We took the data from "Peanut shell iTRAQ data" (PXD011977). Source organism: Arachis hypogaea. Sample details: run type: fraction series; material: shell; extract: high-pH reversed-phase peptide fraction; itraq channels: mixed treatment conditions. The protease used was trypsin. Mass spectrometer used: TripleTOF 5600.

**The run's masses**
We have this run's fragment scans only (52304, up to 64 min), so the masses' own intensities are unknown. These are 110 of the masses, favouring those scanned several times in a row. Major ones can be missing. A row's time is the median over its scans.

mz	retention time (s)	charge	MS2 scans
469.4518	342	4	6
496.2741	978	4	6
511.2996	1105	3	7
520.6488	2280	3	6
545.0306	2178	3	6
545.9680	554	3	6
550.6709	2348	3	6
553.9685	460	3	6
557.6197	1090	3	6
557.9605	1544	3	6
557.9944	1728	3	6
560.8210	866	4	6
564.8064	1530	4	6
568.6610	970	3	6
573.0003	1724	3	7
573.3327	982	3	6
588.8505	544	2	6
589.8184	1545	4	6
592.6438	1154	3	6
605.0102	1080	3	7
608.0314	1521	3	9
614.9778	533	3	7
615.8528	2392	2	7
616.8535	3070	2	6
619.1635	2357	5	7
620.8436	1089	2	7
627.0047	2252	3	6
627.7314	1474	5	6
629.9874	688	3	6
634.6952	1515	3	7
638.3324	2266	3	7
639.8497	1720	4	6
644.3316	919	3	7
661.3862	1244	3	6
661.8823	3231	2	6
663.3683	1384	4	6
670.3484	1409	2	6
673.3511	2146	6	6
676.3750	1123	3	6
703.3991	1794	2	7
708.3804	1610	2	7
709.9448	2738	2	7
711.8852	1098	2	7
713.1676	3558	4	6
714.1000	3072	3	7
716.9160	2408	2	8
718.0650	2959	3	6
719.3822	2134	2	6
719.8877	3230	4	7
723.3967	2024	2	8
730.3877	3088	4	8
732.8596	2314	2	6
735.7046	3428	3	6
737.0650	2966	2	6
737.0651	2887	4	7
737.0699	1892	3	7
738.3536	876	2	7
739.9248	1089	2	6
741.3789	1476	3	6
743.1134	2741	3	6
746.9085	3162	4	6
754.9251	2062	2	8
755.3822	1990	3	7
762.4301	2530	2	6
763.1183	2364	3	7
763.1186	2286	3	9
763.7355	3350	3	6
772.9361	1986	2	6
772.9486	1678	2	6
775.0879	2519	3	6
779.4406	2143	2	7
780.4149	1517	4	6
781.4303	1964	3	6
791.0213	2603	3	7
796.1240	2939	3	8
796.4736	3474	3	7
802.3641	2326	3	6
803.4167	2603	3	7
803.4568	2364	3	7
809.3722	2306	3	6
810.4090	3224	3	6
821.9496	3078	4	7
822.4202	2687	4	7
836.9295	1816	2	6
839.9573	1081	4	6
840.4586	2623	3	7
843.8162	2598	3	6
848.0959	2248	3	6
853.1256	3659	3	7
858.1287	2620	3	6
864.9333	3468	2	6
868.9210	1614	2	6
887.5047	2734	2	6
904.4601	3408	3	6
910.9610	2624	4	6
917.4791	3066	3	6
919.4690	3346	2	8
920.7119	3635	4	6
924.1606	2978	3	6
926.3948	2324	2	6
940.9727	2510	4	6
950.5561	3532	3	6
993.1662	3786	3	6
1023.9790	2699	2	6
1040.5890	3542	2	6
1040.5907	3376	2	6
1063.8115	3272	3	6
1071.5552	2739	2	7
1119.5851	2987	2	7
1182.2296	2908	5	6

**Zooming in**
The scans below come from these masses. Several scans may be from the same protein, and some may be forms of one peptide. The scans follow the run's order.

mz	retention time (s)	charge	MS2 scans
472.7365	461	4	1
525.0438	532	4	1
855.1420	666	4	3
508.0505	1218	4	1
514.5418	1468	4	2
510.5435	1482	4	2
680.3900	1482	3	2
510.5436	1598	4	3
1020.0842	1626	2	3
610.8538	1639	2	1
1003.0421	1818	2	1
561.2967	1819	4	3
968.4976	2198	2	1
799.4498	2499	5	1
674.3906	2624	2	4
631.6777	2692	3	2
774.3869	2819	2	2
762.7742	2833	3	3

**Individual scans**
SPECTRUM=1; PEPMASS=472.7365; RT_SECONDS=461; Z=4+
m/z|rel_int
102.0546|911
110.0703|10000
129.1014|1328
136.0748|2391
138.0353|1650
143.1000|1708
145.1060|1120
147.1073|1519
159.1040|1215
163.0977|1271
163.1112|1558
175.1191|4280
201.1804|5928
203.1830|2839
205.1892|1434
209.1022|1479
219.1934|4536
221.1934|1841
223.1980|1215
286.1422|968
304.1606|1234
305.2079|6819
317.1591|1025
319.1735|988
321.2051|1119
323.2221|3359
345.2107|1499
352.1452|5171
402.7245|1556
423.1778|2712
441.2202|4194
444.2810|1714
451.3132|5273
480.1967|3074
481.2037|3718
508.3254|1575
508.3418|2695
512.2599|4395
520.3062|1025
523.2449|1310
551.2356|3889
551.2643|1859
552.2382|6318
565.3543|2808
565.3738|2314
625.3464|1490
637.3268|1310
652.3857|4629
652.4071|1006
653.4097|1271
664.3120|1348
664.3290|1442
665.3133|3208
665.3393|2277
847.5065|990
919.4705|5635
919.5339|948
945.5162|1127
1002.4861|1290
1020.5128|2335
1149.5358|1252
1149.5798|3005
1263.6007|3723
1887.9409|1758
Labelled peaks:
- 110.0703: H immonium
- 919.4705: b5
- 512.2599: y4
- 175.1191: y1
- 441.2202: y3
- 1263.6007: b8
- 1149.5798: b7
- 1020.5128: b6
- 1887.9409: parent
- 402.7245: b4++
- 345.2107: b3++
- 625.3464: y5
- 304.1606: y2
- 102.0546: E immonium
Sequence: (+304.21)-RLDDDTENLAHER
How sure: 90%

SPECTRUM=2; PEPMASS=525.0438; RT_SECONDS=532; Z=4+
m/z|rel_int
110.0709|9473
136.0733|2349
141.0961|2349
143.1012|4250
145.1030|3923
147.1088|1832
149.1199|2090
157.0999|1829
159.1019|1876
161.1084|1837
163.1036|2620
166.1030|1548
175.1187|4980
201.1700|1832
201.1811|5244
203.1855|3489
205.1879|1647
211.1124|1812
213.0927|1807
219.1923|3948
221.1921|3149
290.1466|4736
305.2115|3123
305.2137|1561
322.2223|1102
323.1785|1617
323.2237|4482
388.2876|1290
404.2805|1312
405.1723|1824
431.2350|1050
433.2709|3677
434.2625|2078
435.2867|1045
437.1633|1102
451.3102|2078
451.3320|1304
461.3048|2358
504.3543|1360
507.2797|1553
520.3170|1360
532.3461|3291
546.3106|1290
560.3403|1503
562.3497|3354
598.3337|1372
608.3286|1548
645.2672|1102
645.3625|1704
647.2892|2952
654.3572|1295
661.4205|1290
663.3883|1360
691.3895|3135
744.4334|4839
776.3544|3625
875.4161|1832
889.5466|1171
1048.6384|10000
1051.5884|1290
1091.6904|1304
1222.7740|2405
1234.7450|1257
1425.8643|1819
Labelled peaks:
- 175.1187: y1
- 290.1466: y2
- 776.3544: y6
- 562.3497: b2
- 691.3895: b3
- 305.2115: intact tag
- 647.2892: y5
- 1222.7740: b5
- 875.4161: y7
- 405.1723: y3
- 645.3625: y8-H2O++
- 663.3883: a3
- 654.3572: y8++
- 661.4205: b6++
Sequence: K(+304.21)EEVK(+304.21)VEIEDDR
How sure: 95%

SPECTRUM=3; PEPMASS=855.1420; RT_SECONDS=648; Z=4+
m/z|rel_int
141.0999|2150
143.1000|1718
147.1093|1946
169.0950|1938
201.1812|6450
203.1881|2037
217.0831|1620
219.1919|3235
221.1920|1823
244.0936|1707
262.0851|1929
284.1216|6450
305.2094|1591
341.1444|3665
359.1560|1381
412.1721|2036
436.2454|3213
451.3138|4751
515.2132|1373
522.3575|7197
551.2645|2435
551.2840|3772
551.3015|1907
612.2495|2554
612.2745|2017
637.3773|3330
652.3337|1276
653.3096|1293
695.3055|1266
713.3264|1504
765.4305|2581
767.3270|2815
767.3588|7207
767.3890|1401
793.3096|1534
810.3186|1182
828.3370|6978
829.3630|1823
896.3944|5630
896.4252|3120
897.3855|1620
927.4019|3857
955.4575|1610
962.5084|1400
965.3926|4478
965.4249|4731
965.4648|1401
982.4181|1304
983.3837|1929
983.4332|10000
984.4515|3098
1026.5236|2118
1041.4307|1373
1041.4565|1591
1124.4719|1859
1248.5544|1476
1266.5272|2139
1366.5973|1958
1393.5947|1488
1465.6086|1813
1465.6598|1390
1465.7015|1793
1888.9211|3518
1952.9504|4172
Labelled peaks:
- 983.4332: b6
- 767.3588: b4
- 522.3575: y2
- 896.3944: b5
- 451.3138: y1
- 965.4249: b6-H2O
- 1952.9504: y15
- 551.2840: b2
- 341.1444: int PADG
- 1888.9211: y15-CH4SO
- 637.3773: y3
- 436.2454: b1
- 765.4305: y4
- 1266.5272: b9
- 1026.5236: y6
- 244.0936: int ADG
- 1248.5544: b9-H2O
- 1465.6598: b12
- 515.2132: int PTSND
- 652.3337: b3
Sequence: (+304.21)-MDTDESPADGAAPPTSNDTDVNM(+15.99)QDAK(+304.21)
How sure: 99%

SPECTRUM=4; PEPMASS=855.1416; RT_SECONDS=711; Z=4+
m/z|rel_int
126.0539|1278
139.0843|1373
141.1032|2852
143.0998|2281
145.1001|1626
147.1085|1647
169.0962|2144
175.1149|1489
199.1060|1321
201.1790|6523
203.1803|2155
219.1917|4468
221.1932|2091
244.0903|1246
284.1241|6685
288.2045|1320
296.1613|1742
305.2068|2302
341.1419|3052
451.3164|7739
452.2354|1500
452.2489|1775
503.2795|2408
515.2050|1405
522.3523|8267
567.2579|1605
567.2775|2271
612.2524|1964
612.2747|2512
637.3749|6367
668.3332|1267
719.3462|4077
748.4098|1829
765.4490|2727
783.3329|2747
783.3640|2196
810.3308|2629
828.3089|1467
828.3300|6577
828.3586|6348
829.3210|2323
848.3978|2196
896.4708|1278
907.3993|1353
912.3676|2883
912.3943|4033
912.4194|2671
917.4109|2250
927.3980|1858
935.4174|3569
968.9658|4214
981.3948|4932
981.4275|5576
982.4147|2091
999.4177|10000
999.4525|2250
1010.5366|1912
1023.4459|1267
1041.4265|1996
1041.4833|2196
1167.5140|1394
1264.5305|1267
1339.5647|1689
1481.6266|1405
Same precursor as scan 3. A modification may sit on another residue here, which would move the fragments between the two sites. The peaks in common include that scan's y1, y2 and y3.
Labelled peaks:
- 999.4177: b6
- 522.3523: y2
- 451.3164: y1
- 284.1241: int PAD
- 637.3749: y3
- 981.4275: b6-H2O
- 968.9658: y15++
- 912.3943: b5
- 765.4490: y4
- 503.2795: b2-CH4SO
- 567.2775: b2
- 783.3640: b4
- 848.3978: b5-CH4SO
- 1010.5366: y6
- 748.4098: y4-NH3
- 452.2489: b1
- 296.1613: int PPT
- 1339.5647: b10
- 1481.6266: b12
- 1167.5140: b8
- 896.4708: y5
- 668.3332: b3
- 1264.5305: b9-H2O
Sequence: (+304.21)-M(+15.99)DTDESPADGAAPPTSNDTDVNMQDAK(+304.21)
How sure: 99%

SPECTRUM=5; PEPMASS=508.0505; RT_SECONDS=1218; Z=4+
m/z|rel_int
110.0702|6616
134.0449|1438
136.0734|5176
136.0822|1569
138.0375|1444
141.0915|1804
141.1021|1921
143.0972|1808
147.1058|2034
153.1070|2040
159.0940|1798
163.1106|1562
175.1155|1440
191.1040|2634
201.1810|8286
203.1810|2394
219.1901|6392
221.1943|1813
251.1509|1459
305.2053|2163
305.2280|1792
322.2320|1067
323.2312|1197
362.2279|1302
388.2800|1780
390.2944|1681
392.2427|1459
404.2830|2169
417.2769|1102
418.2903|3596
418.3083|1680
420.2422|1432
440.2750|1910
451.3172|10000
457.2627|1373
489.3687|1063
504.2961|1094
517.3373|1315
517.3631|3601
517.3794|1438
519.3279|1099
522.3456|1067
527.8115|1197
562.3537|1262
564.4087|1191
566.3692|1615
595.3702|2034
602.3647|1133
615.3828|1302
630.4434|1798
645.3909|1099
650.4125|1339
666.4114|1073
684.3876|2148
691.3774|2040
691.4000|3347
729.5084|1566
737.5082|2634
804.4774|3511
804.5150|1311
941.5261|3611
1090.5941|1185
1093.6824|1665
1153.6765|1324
Labelled peaks:
- 451.3172: y1
- 110.0702: H immonium
- 941.5261: b6
- 804.4774: b5
- 691.4000: b4
- 684.3876: b10++
- 392.2427: b1
- 1153.6765: b8
- 562.3537: b3
- 527.8115: b7++
- 645.3909: y3-NH3
Sequence: (+304.21)-SAVEIHLVVDPNK(+304.21)
How sure: 99%

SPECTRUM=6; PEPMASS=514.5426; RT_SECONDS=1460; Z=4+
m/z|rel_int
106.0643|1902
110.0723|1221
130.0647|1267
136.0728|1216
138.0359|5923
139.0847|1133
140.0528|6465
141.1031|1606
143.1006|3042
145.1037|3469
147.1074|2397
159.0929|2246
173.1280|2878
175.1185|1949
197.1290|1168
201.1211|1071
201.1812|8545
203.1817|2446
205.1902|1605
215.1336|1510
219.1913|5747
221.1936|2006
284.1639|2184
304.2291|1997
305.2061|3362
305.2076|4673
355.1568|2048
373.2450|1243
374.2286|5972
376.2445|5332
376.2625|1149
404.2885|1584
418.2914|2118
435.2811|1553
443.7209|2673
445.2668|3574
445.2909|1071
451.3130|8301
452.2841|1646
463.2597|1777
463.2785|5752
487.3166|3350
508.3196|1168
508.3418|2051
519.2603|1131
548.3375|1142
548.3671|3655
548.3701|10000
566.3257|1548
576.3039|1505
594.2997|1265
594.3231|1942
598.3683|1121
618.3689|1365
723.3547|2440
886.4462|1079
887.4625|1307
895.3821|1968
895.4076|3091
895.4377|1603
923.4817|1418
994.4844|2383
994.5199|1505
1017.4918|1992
Labelled peaks:
- 548.3701: y2
- 451.3130: y1
- 376.2445: b1
- 895.4076: b6
- 723.3547: b4
- 994.4844: b7
- 594.3231: b3
- 566.3257: a3
- 576.3039: b3-H2O
Sequence: (+304.21)-AAM(+15.99)EDGVLTVTVPK(+304.21)
How sure: 99%

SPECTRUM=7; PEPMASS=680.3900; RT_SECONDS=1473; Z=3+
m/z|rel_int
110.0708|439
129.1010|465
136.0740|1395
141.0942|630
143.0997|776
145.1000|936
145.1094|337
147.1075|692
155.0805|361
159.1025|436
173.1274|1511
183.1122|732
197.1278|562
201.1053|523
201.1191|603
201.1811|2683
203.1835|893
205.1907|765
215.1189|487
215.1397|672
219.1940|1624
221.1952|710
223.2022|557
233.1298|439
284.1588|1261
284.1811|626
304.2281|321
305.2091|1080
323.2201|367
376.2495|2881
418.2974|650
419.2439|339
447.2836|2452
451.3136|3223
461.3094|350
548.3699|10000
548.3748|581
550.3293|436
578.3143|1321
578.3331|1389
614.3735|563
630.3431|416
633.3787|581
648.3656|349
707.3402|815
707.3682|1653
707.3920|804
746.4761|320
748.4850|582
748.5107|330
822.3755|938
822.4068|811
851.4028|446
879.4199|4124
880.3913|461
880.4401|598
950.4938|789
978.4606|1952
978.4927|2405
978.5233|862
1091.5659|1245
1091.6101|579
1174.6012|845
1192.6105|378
Relative to scan 6, this peptide measures about 15.99 Da lighter. Recurring here: scan 6's b1, y1 and y2. Moved by the same mass: that scan's b3 to 578.3331, b4 to 707.3682, b6 to 879.4199, b7 to 978.4927.
Labelled peaks:
- 548.3699: y2
- 879.4199: b6
- 451.3136: y1
- 376.2495: b1
- 447.2836: b2
- 978.4927: b7
- 707.3682: b4
- 578.3331: b3
- 1091.5659: b8
- 1174.6012: b9-H2O
- 822.4068: b5
- 950.4938: a7
- 215.1397: int LT
- 748.4850: y4
- 197.1278: int VP
- 550.3293: a3
- 1192.6105: b9
Sequence: (+304.21)-AAMEDGVLTVTVPK(+304.21)
How sure: 99%

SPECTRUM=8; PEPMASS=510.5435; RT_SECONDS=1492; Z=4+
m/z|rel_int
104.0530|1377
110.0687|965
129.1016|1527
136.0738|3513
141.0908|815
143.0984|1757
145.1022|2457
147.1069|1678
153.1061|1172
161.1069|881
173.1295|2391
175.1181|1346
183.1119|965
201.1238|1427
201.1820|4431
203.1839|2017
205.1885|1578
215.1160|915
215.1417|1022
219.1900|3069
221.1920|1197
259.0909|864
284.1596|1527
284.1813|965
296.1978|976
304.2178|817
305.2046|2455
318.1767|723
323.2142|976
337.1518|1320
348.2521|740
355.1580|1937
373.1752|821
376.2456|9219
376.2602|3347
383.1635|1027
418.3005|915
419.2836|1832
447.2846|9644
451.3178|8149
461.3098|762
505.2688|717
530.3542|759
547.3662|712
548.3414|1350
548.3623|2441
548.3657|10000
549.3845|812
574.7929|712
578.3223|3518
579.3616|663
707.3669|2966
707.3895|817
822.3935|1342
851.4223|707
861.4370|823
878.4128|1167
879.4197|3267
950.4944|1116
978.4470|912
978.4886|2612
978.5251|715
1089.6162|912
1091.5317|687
The same neutral mass as scan 7, at another charge and at about the same time. The peaks in common include scan 7's b2, b3, b4, b5, b6, b7, y1 and y2.
Labelled peaks:
- 548.3657: y2
- 447.2846: b2
- 376.2456: b1
- 451.3178: y1
- 578.3223: b3
- 879.4197: b6
- 707.3669: b4
- 978.4886: b7
- 173.1295: int TV-CO
- 419.2836: a2
- 201.1238: int TV
- 104.0530: M immonium
- 822.3935: b5
- 950.4944: a7
- 183.1119: int TV-H2O
- 530.3542: y2-H2O
- 348.2521: a1
- 851.4223: a6
Sequence: (+304.21)-AAMEDGVLTVTVPK(+304.21)
How sure: 99%

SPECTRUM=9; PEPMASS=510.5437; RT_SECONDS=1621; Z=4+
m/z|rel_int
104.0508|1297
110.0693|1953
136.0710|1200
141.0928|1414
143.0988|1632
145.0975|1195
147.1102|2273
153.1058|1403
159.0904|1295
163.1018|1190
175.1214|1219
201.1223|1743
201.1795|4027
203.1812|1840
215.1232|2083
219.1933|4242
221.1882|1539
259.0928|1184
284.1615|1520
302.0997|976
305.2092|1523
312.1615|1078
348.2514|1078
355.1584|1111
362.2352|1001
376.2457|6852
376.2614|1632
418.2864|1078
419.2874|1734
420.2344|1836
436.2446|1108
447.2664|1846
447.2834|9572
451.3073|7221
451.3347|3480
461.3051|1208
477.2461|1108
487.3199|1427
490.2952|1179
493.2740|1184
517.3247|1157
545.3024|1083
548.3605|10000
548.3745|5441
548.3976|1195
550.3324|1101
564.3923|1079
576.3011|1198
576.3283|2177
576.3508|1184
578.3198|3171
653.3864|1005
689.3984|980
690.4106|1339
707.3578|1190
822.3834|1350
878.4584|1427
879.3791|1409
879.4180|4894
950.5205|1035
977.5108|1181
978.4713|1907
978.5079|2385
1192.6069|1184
Same precursor as scan 8, but 2 min later. The peaks in common include that scan's b2, b3, b4, b5, b6, b7, y1 and y2.
Labelled peaks:
- 447.2834: b2
- 451.3073: y1
- 376.2457: b1
- 548.3745: y2
- 879.4180: b6
- 578.3198: b3
- 978.4713: b7
- 419.2874: a2
- 305.2092: intact tag
- 822.3834: b5
- 104.0508: M immonium
- 707.3578: b4
- 1192.6069: b9
- 550.3324: a3
- 348.2514: a1
Sequence: (+304.21)-AAMEDGVLTVTVPK(+304.21)
How sure: 99%

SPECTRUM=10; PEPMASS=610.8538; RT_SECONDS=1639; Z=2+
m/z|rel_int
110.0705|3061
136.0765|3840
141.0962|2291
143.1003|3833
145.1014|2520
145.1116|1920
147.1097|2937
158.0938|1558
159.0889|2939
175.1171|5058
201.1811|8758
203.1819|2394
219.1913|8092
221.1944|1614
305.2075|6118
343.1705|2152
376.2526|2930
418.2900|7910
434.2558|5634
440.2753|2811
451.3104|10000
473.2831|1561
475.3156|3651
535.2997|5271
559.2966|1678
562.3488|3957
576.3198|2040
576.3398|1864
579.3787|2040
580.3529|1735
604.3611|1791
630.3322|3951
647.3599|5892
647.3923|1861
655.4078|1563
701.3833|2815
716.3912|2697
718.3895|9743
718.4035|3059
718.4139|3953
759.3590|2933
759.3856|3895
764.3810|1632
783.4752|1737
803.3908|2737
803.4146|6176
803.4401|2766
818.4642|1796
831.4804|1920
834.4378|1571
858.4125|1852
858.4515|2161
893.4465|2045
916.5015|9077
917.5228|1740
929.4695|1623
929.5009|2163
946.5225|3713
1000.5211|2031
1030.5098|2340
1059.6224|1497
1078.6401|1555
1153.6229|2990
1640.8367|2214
Labelled peaks:
- 418.2900: b1
- 803.4146: y7
- 175.1171: y1
- 562.3488: b3
- 159.0889: W immonium
- 716.3912: y6
- 343.1705: y3-NH3
- 473.2831: y4
- 158.0938: y1-NH3
Sequence: (+304.21)-ISGWLQGR
How sure: 98%

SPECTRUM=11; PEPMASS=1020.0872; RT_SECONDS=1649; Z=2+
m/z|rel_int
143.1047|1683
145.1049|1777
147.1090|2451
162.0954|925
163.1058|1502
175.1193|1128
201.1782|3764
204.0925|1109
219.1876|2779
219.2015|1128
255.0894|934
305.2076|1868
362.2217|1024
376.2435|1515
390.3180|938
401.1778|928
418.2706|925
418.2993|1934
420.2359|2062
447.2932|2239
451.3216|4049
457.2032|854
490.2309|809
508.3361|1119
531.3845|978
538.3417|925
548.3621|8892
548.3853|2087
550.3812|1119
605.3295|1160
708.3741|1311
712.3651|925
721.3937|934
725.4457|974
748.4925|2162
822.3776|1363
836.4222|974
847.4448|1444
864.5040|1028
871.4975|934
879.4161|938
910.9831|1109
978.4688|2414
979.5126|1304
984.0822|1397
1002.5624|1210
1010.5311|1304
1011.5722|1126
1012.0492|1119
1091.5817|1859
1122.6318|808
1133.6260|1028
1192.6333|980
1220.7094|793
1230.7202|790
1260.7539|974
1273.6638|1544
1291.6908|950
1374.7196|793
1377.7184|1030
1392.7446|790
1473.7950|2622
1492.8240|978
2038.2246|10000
Same neutral mass as scan 7, at another charge, but 3 min later. The peaks in common include that scan's b1, b2, b6, b8, b9, y1, y2 and y4.
Labelled peaks:
- 548.3621: y2
- 451.3216: y1
- 1473.7950: b12-H2O
- 978.4688: b7
- 447.2932: b2
- 748.4925: y4
- 1091.5817: b8
- 1273.6638: b10-H2O
- 376.2435: b1
- 1011.5722: parent-NH3++
- 1192.6333: b9
- 1291.6908: b10
- 879.4161: b6
- 1374.7196: b11-H2O
- 1392.7446: b11
Sequence: (+304.21)-AAMEDGVLTVTVPK(+304.21)
How sure: 99%

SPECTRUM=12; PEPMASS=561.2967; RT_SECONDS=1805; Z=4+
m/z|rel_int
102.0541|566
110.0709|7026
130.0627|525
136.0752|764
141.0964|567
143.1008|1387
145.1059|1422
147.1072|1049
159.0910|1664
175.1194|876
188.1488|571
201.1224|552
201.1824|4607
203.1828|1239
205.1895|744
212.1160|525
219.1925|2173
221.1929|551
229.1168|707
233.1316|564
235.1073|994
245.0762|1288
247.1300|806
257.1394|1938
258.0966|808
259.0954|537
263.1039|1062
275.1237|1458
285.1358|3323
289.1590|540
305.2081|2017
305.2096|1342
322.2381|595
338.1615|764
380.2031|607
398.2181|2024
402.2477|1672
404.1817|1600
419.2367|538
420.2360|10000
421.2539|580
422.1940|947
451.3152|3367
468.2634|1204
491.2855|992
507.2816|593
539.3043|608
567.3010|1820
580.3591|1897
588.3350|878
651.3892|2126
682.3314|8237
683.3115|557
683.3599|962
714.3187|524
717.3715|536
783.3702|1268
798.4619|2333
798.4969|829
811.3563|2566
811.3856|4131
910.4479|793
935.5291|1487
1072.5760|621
Labelled peaks:
- 420.2360: b1
- 682.3314: b3
- 110.0709: H immonium
- 811.3856: b4
- 451.3152: y1
- 798.4619: y4
- 651.3892: y3
- 398.2181: int LFH
- 580.3591: y2
- 567.3010: b2
- 935.5291: y5
- 275.1237: int HH
- 305.2096: intact tag
- 245.0762: int DE
- 468.2634: y5++
- 422.1940: int FHH
- 247.1300: int HH-CO
- 910.4479: b5
- 229.1168: int EV
- 1072.5760: y6
- 539.3043: a2
- 102.0541: E immonium
- 201.1224: int EV-CO
Sequence: (+304.21)-DFDEVLFHHFAEK(+304.21)
How sure: 99%

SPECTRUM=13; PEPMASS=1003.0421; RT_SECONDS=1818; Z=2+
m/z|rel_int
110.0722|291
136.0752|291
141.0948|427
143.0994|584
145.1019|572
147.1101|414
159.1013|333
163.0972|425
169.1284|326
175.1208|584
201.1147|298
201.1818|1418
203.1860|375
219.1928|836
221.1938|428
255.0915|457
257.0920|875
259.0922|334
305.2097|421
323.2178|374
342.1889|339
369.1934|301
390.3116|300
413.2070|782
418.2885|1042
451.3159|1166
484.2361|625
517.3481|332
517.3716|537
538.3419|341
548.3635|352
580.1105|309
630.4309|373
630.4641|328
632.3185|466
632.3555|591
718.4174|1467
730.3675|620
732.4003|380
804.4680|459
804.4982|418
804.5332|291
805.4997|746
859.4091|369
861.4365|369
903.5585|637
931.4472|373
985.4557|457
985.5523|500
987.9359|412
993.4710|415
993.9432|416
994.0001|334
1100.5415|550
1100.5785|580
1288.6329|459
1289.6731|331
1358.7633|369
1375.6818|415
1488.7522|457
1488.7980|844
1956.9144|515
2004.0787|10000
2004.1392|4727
Labelled peaks:
- 418.2885: b1
- 175.1208: y1
- 1100.5415: y10
- 517.3716: b2
- 1288.6329: y12
- 1488.7522: y14
- 804.4982: b5
- 1375.6818: y13
- 732.4003: y6
- 861.4365: y7
Sequence: (+304.21)-LVLSSTPAAELSVEER
How sure: 90%

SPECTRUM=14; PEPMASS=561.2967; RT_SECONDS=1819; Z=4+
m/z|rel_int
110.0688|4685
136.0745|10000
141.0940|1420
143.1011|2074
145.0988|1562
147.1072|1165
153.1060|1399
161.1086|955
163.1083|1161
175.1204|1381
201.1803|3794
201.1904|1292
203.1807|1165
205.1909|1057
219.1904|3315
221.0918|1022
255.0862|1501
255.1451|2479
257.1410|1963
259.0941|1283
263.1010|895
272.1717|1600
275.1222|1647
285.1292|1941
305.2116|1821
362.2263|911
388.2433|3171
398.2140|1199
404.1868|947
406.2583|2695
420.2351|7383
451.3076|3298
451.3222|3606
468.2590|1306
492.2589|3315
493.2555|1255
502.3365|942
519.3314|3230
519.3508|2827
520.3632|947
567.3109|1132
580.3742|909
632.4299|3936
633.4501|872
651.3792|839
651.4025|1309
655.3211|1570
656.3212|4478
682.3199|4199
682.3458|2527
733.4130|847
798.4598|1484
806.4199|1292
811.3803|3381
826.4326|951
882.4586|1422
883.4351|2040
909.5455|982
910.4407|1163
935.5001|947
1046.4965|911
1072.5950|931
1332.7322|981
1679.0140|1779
Same precursor as scan 12 and at about the same time. Recurring here: scan 12's b3, b4, b5, y1, y3, y4, y5++ and y6.
Labelled peaks:
- 420.2351: b1
- 110.0688: H immonium
- 451.3222: y1
- 811.3803: b4
- 682.3458: b3
- 305.2116: intact tag
- 798.4598: y4
- 882.4586: a5
- 651.4025: y3
- 468.2590: y5++
- 910.4407: b5
- 567.3109: b2
- 1332.7322: y8
- 1072.5950: y6
Sequence: (+304.21)-DFDEVLFHHFAEK(+304.21)
How sure: 99%

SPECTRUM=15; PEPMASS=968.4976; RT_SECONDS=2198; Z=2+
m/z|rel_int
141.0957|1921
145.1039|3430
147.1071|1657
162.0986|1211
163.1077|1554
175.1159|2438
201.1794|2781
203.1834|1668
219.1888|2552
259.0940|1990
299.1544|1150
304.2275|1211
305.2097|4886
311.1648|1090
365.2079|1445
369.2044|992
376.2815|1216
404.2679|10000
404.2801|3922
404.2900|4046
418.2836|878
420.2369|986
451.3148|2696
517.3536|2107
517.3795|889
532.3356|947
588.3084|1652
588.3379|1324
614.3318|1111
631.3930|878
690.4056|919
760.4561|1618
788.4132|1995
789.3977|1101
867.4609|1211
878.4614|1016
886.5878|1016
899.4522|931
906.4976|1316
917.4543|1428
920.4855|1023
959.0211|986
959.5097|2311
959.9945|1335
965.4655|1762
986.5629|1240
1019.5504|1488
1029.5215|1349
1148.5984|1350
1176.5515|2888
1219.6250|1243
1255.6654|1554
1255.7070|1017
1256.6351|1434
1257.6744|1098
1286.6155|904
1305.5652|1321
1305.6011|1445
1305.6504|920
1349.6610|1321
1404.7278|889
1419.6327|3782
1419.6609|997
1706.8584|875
Labelled peaks:
- 404.2801: b1
- 1419.6327: y11
- 1176.5515: y9
- 175.1159: y1
- 959.5097: parent-H2O++
- 788.4132: y6
- 760.4561: b4
- 1019.5504: b6
- 1305.6011: y10
- 917.4543: y7
- 1148.5984: b7
- 959.9945: parent-NH3++
- 1219.6250: b8
- 376.2815: a1
- 920.4855: b5
- 899.4522: y7-H2O
Sequence: (+304.21)-VLNEC(+57.02)VEAENWLR
How sure: 99%

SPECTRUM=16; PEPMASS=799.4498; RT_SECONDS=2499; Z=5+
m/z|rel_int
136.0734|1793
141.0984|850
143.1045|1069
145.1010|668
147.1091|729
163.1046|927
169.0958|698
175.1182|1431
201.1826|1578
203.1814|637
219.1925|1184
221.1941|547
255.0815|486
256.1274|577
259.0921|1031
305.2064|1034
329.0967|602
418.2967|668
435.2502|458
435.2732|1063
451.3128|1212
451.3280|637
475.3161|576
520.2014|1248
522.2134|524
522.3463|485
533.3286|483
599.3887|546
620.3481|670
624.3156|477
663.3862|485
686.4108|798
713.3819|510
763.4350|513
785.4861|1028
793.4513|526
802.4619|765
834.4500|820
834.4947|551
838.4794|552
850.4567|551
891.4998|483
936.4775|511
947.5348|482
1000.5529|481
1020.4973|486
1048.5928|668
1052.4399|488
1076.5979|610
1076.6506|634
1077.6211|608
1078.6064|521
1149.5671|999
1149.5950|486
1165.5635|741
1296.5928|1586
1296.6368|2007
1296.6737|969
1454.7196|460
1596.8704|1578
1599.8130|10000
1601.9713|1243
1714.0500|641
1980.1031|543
Labelled peaks:
- 136.0734: Y immonium
- 175.1182: y1
- 1601.9713: b10
- 785.4861: y7
- 686.4108: y6
- 418.2967: b1
- 599.3887: y5
Sequence: (+304.21)-LK(+304.21)PPFPANAGLYGC(+57.02)PTTVTNVETVAVSPTILR via the M+1 peak
How sure: 55%

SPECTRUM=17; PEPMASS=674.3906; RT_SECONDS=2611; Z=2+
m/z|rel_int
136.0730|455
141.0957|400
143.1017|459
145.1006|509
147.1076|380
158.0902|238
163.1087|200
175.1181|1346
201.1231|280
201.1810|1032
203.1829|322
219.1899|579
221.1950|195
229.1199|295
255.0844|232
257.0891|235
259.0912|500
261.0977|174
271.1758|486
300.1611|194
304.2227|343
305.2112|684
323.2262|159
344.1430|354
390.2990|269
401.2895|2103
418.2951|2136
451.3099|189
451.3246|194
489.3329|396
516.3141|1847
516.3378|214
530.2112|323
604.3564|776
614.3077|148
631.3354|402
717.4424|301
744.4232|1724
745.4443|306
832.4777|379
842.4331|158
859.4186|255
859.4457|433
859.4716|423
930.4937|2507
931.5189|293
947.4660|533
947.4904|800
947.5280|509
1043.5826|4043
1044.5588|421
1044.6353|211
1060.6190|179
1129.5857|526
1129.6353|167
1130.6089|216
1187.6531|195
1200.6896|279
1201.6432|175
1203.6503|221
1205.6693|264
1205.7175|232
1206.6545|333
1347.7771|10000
Labelled peaks:
- 1347.7771: parent
- 930.4937: y8
- 418.2951: b1
- 401.2895: y3
- 516.3141: y4
- 744.4232: y6
- 175.1181: y1
- 947.4904: b6
- 604.3564: b3
- 305.2112: intact tag
- 271.1758: y2-NH3
- 859.4457: y7
- 631.3354: y5
- 489.3329: b2
- 832.4777: b5
- 344.1430: int DID
- 717.4424: b4
- 390.2990: a1
- 158.0902: y1-NH3
- 842.4331: y7-NH3
- 614.3077: y5-NH3
Sequence: (+304.21)-IADIDDLLR
How sure: 99%

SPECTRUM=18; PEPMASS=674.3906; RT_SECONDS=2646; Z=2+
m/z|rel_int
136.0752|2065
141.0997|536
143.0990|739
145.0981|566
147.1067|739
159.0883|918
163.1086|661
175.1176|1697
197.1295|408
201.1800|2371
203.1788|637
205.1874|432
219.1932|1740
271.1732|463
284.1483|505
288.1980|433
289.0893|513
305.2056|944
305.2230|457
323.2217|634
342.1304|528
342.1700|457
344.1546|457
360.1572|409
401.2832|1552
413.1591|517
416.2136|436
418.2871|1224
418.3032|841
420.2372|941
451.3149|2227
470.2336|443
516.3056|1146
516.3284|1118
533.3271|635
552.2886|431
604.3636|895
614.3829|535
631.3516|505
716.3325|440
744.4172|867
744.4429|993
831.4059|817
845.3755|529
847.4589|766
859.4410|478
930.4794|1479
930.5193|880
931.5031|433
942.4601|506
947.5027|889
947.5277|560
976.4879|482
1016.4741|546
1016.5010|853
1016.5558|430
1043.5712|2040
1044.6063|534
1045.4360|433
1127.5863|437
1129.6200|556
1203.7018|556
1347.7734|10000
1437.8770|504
The same precursor as scan 17. The peaks in common include that scan's b3, b6, y1, y3, y4, y6, y7 and y8.
Labelled peaks:
- 1347.7734: parent
- 175.1176: y1
- 401.2832: y3
- 930.4794: y8
- 516.3056: y4
- 604.3636: b3
- 947.5027: b6
- 744.4172: y6
- 418.3032: b1
- 631.3516: y5
- 859.4410: y7
- 271.1732: y2-NH3
- 288.1980: y2
Sequence: (+304.21)-IADIDDLLR
How sure: 99%

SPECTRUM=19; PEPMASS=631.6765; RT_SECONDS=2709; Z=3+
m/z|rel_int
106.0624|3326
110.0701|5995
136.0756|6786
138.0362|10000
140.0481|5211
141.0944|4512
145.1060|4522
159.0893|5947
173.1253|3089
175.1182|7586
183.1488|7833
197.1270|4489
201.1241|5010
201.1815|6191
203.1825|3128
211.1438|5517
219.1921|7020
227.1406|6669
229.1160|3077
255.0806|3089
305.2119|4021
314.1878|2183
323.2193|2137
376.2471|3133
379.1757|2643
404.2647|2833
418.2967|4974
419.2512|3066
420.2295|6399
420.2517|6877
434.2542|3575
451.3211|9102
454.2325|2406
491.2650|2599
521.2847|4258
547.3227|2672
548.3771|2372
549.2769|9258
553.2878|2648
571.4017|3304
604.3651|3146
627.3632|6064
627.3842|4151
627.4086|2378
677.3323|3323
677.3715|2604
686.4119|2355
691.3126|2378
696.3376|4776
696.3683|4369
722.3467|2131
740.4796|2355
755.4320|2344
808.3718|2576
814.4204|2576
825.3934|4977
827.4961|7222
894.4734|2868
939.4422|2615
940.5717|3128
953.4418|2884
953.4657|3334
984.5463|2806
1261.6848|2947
Labelled peaks:
- 549.2769: b2
- 175.1182: y1
- 827.4961: y7
- 825.3934: b4
- 696.3376: b3
- 521.2847: a2
- 627.3842: y5
- 305.2119: intact tag
- 940.5717: y8
- 953.4418: b5
- 740.4796: y6
Sequence: (+304.21)-DEFEQLSLPILER
How sure: 99%

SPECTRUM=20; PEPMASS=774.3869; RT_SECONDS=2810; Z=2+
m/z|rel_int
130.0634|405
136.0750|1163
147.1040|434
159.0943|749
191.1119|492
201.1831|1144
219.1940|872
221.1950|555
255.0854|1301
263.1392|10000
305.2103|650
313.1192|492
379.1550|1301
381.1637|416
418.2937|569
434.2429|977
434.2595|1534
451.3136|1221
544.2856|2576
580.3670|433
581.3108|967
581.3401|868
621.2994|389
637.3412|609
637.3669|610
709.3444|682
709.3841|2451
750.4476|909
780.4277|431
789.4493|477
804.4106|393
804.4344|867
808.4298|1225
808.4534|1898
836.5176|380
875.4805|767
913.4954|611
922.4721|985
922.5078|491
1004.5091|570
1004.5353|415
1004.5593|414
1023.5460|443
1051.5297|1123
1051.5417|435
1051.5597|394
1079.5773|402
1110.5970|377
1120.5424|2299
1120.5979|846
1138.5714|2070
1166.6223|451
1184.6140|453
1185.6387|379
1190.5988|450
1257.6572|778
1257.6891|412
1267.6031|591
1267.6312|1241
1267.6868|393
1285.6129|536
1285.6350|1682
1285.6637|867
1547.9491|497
Labelled peaks:
- 263.1392: y2
- 709.3841: b3
- 1138.5714: b7
- 808.4534: b4
- 1285.6350: b8
- 434.2595: b1
- 1267.6312: b8-H2O
- 922.5078: b5
- 1023.5460: a6
- 1051.5417: b6
Sequence: (+304.21)-EFQVNESFPF
How sure: 99%

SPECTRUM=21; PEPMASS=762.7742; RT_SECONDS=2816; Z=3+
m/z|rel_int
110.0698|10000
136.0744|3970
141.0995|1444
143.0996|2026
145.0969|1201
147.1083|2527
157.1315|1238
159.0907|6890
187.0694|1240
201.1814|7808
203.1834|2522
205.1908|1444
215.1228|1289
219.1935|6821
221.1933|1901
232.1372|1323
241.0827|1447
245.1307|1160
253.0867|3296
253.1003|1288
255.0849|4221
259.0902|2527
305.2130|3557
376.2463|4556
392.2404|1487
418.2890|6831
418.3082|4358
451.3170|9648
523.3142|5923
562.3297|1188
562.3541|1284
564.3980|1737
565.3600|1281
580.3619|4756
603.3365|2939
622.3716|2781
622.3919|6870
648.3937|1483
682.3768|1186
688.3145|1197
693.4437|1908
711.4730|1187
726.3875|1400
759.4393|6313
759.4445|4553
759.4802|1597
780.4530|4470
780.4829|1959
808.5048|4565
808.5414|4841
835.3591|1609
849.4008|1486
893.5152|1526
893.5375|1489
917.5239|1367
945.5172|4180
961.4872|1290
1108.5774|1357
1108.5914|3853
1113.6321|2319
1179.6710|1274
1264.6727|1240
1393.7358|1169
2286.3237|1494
Labelled peaks:
- 110.0698: H immonium
- 451.3170: y1
- 418.2890: b1
- 780.4530: b4
- 136.0744: Y immonium
- 305.2130: intact tag
- 1113.6321: b7
- 564.3980: y2
- 893.5375: b5
- 648.3937: b3-H2O
- 565.3600: b2
- 711.4730: y3
- 682.3768: b9++
Sequence: (+304.21)-IFTNLYGLHDPFLK(+304.21)
How sure: 99%
Another precursor seems to contribute: (+304.21)-AFVHWYVGEGMEEGEFSEAREDLAALEK(+304.21) [z=5] - b2 523.3142, y2 580.3619, y3 693.4437, b4 759.4445, b5 945.5172, b6 1108.5774, b8 1264.6727

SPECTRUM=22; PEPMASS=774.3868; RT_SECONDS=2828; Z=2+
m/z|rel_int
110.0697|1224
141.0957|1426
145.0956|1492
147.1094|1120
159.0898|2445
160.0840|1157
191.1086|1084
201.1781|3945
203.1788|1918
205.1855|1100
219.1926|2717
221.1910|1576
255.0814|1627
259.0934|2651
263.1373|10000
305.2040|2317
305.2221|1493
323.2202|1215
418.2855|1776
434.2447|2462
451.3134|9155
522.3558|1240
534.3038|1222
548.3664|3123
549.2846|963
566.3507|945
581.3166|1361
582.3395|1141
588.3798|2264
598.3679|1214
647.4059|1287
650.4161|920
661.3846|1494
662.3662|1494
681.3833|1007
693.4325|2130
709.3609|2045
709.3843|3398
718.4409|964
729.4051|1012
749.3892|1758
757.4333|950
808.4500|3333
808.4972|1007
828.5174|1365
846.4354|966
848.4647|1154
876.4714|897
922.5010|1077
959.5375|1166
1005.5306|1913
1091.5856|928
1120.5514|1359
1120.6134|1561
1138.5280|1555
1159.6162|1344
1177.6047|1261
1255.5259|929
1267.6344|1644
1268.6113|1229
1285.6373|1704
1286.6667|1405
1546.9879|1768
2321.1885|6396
The same precursor as scan 20 and at about the same time. Recurring here: scan 20's b3, b4, b5, b8 and y2.
Labelled peaks:
- 263.1373: y2
- 709.3843: b3
- 808.4500: b4
- 1285.6373: b8
- 1267.6344: b8-H2O
- 581.3166: b2
- 1120.5514: b7-H2O
- 1268.6113: b8-NH3
- 922.5010: b5
- 681.3833: a3
Sequence: (+304.21)-EFQVNESFPF
How sure: 99%

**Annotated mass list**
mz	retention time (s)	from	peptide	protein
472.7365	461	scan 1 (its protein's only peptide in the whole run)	(+304.21)-RLDDDTENLAHER	HTH cro/C1-type domain-containing protein (A0A444Y5T4) (rests on one peptide)
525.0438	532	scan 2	K(+304.21)EEVK(+304.21)VEIEDDR	SHSP domain-containing protein (A0A444YD32)
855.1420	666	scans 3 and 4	(+304.21)-M(+15.99)DTDESPADGAAPPTSNDTDVNMQDAK(+304.21)	Heat shock 70 kDa protein (A0A444XCH2)
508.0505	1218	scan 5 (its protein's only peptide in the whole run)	(+304.21)-SAVEIHLVVDPNK(+304.21)	Phosphatidylinositol-glycan biosynthesis class X protein (A0A445CWY4) (rests on one peptide)
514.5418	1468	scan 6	(+304.21)-AAM(+15.99)EDGVLTVTVPK(+304.21)	SHSP domain-containing protein (A0A444YD32)
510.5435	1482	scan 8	(+304.21)-AAMEDGVLTVTVPK(+304.21)	SHSP domain-containing protein (A0A444YD32)
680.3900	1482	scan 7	(+304.21)-AAMEDGVLTVTVPK(+304.21)	SHSP domain-containing protein (A0A444YD32)
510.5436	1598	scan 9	(+304.21)-AAMEDGVLTVTVPK(+304.21)	SHSP domain-containing protein (A0A444YD32)
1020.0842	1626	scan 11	(+304.21)-AAMEDGVLTVTVPK(+304.21)	SHSP domain-containing protein (A0A444YD32)
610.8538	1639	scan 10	(+304.21)-ISGWLQGR	SUN domain-containing protein (A0A445AZH4)
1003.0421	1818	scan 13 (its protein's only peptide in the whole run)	(+304.21)-LVLSSTPAAELSVEER	14-3-3 domain-containing protein (A0A445BTV1) (rests on one peptide)
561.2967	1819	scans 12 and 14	(+304.21)-DFDEVLFHHFAEK(+304.21)	Heat shock 70 kDa protein (A0A444XCH2)
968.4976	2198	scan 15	(+304.21)-VLNEC(+57.02)VEAENWLR	Heat shock 70 kDa protein (A0A444XCH2)
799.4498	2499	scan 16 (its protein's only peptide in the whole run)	(+304.21)-LK(+304.21)PPFPANAGLYGC(+57.02)PTTVTNVETVAVSPTILR via the M+1 peak (uncertain)	NADH dehydrogenase [ubiquinone] flavoprotein 1, mitochondrial (A0A6B9VDM5), if the peptide is right (rests on one peptide)
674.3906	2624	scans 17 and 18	(+304.21)-IADIDDLLR	SUN domain-containing protein (A0A445AZH4)
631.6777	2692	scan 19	(+304.21)-DEFEQLSLPILER	Heat shock 70 kDa protein (A0A444XCH2)
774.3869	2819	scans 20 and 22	(+304.21)-EFQVNESFPF	Heat shock 70 kDa protein (A0A444XCH2)
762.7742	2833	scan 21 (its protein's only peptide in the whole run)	(+304.21)-IFTNLYGLHDPFLK(+304.21)	NADH dehydrogenase [ubiquinone] flavoprotein 1, mitochondrial (A0A6B9VDM5) (rests on one peptide)

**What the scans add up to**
- Scans 2, 6, 7, 8, 9 and 11: 2 peptides of SHSP domain-containing protein (Ahy_B07g087831, A0A444YD32). These scans cover residues 78-89 and 135-148 of its 296 residues.
- Scans 3, 4, 12, 14, 15, 19, 20 and 22: 5 peptides of Heat shock 70 kDa protein (Ahy_B09g094800, A0A444XCH2). These scans cover residues 233-245, 301-313, 388-397, 521-547 and 737-749 of its 843 residues.
- Scans 10, 17 and 18: 2 peptides of SUN domain-containing protein (Ahy_B01g056744, A0A445AZH4). These scans cover residues 165-173 and 373-380 of its 460 residues.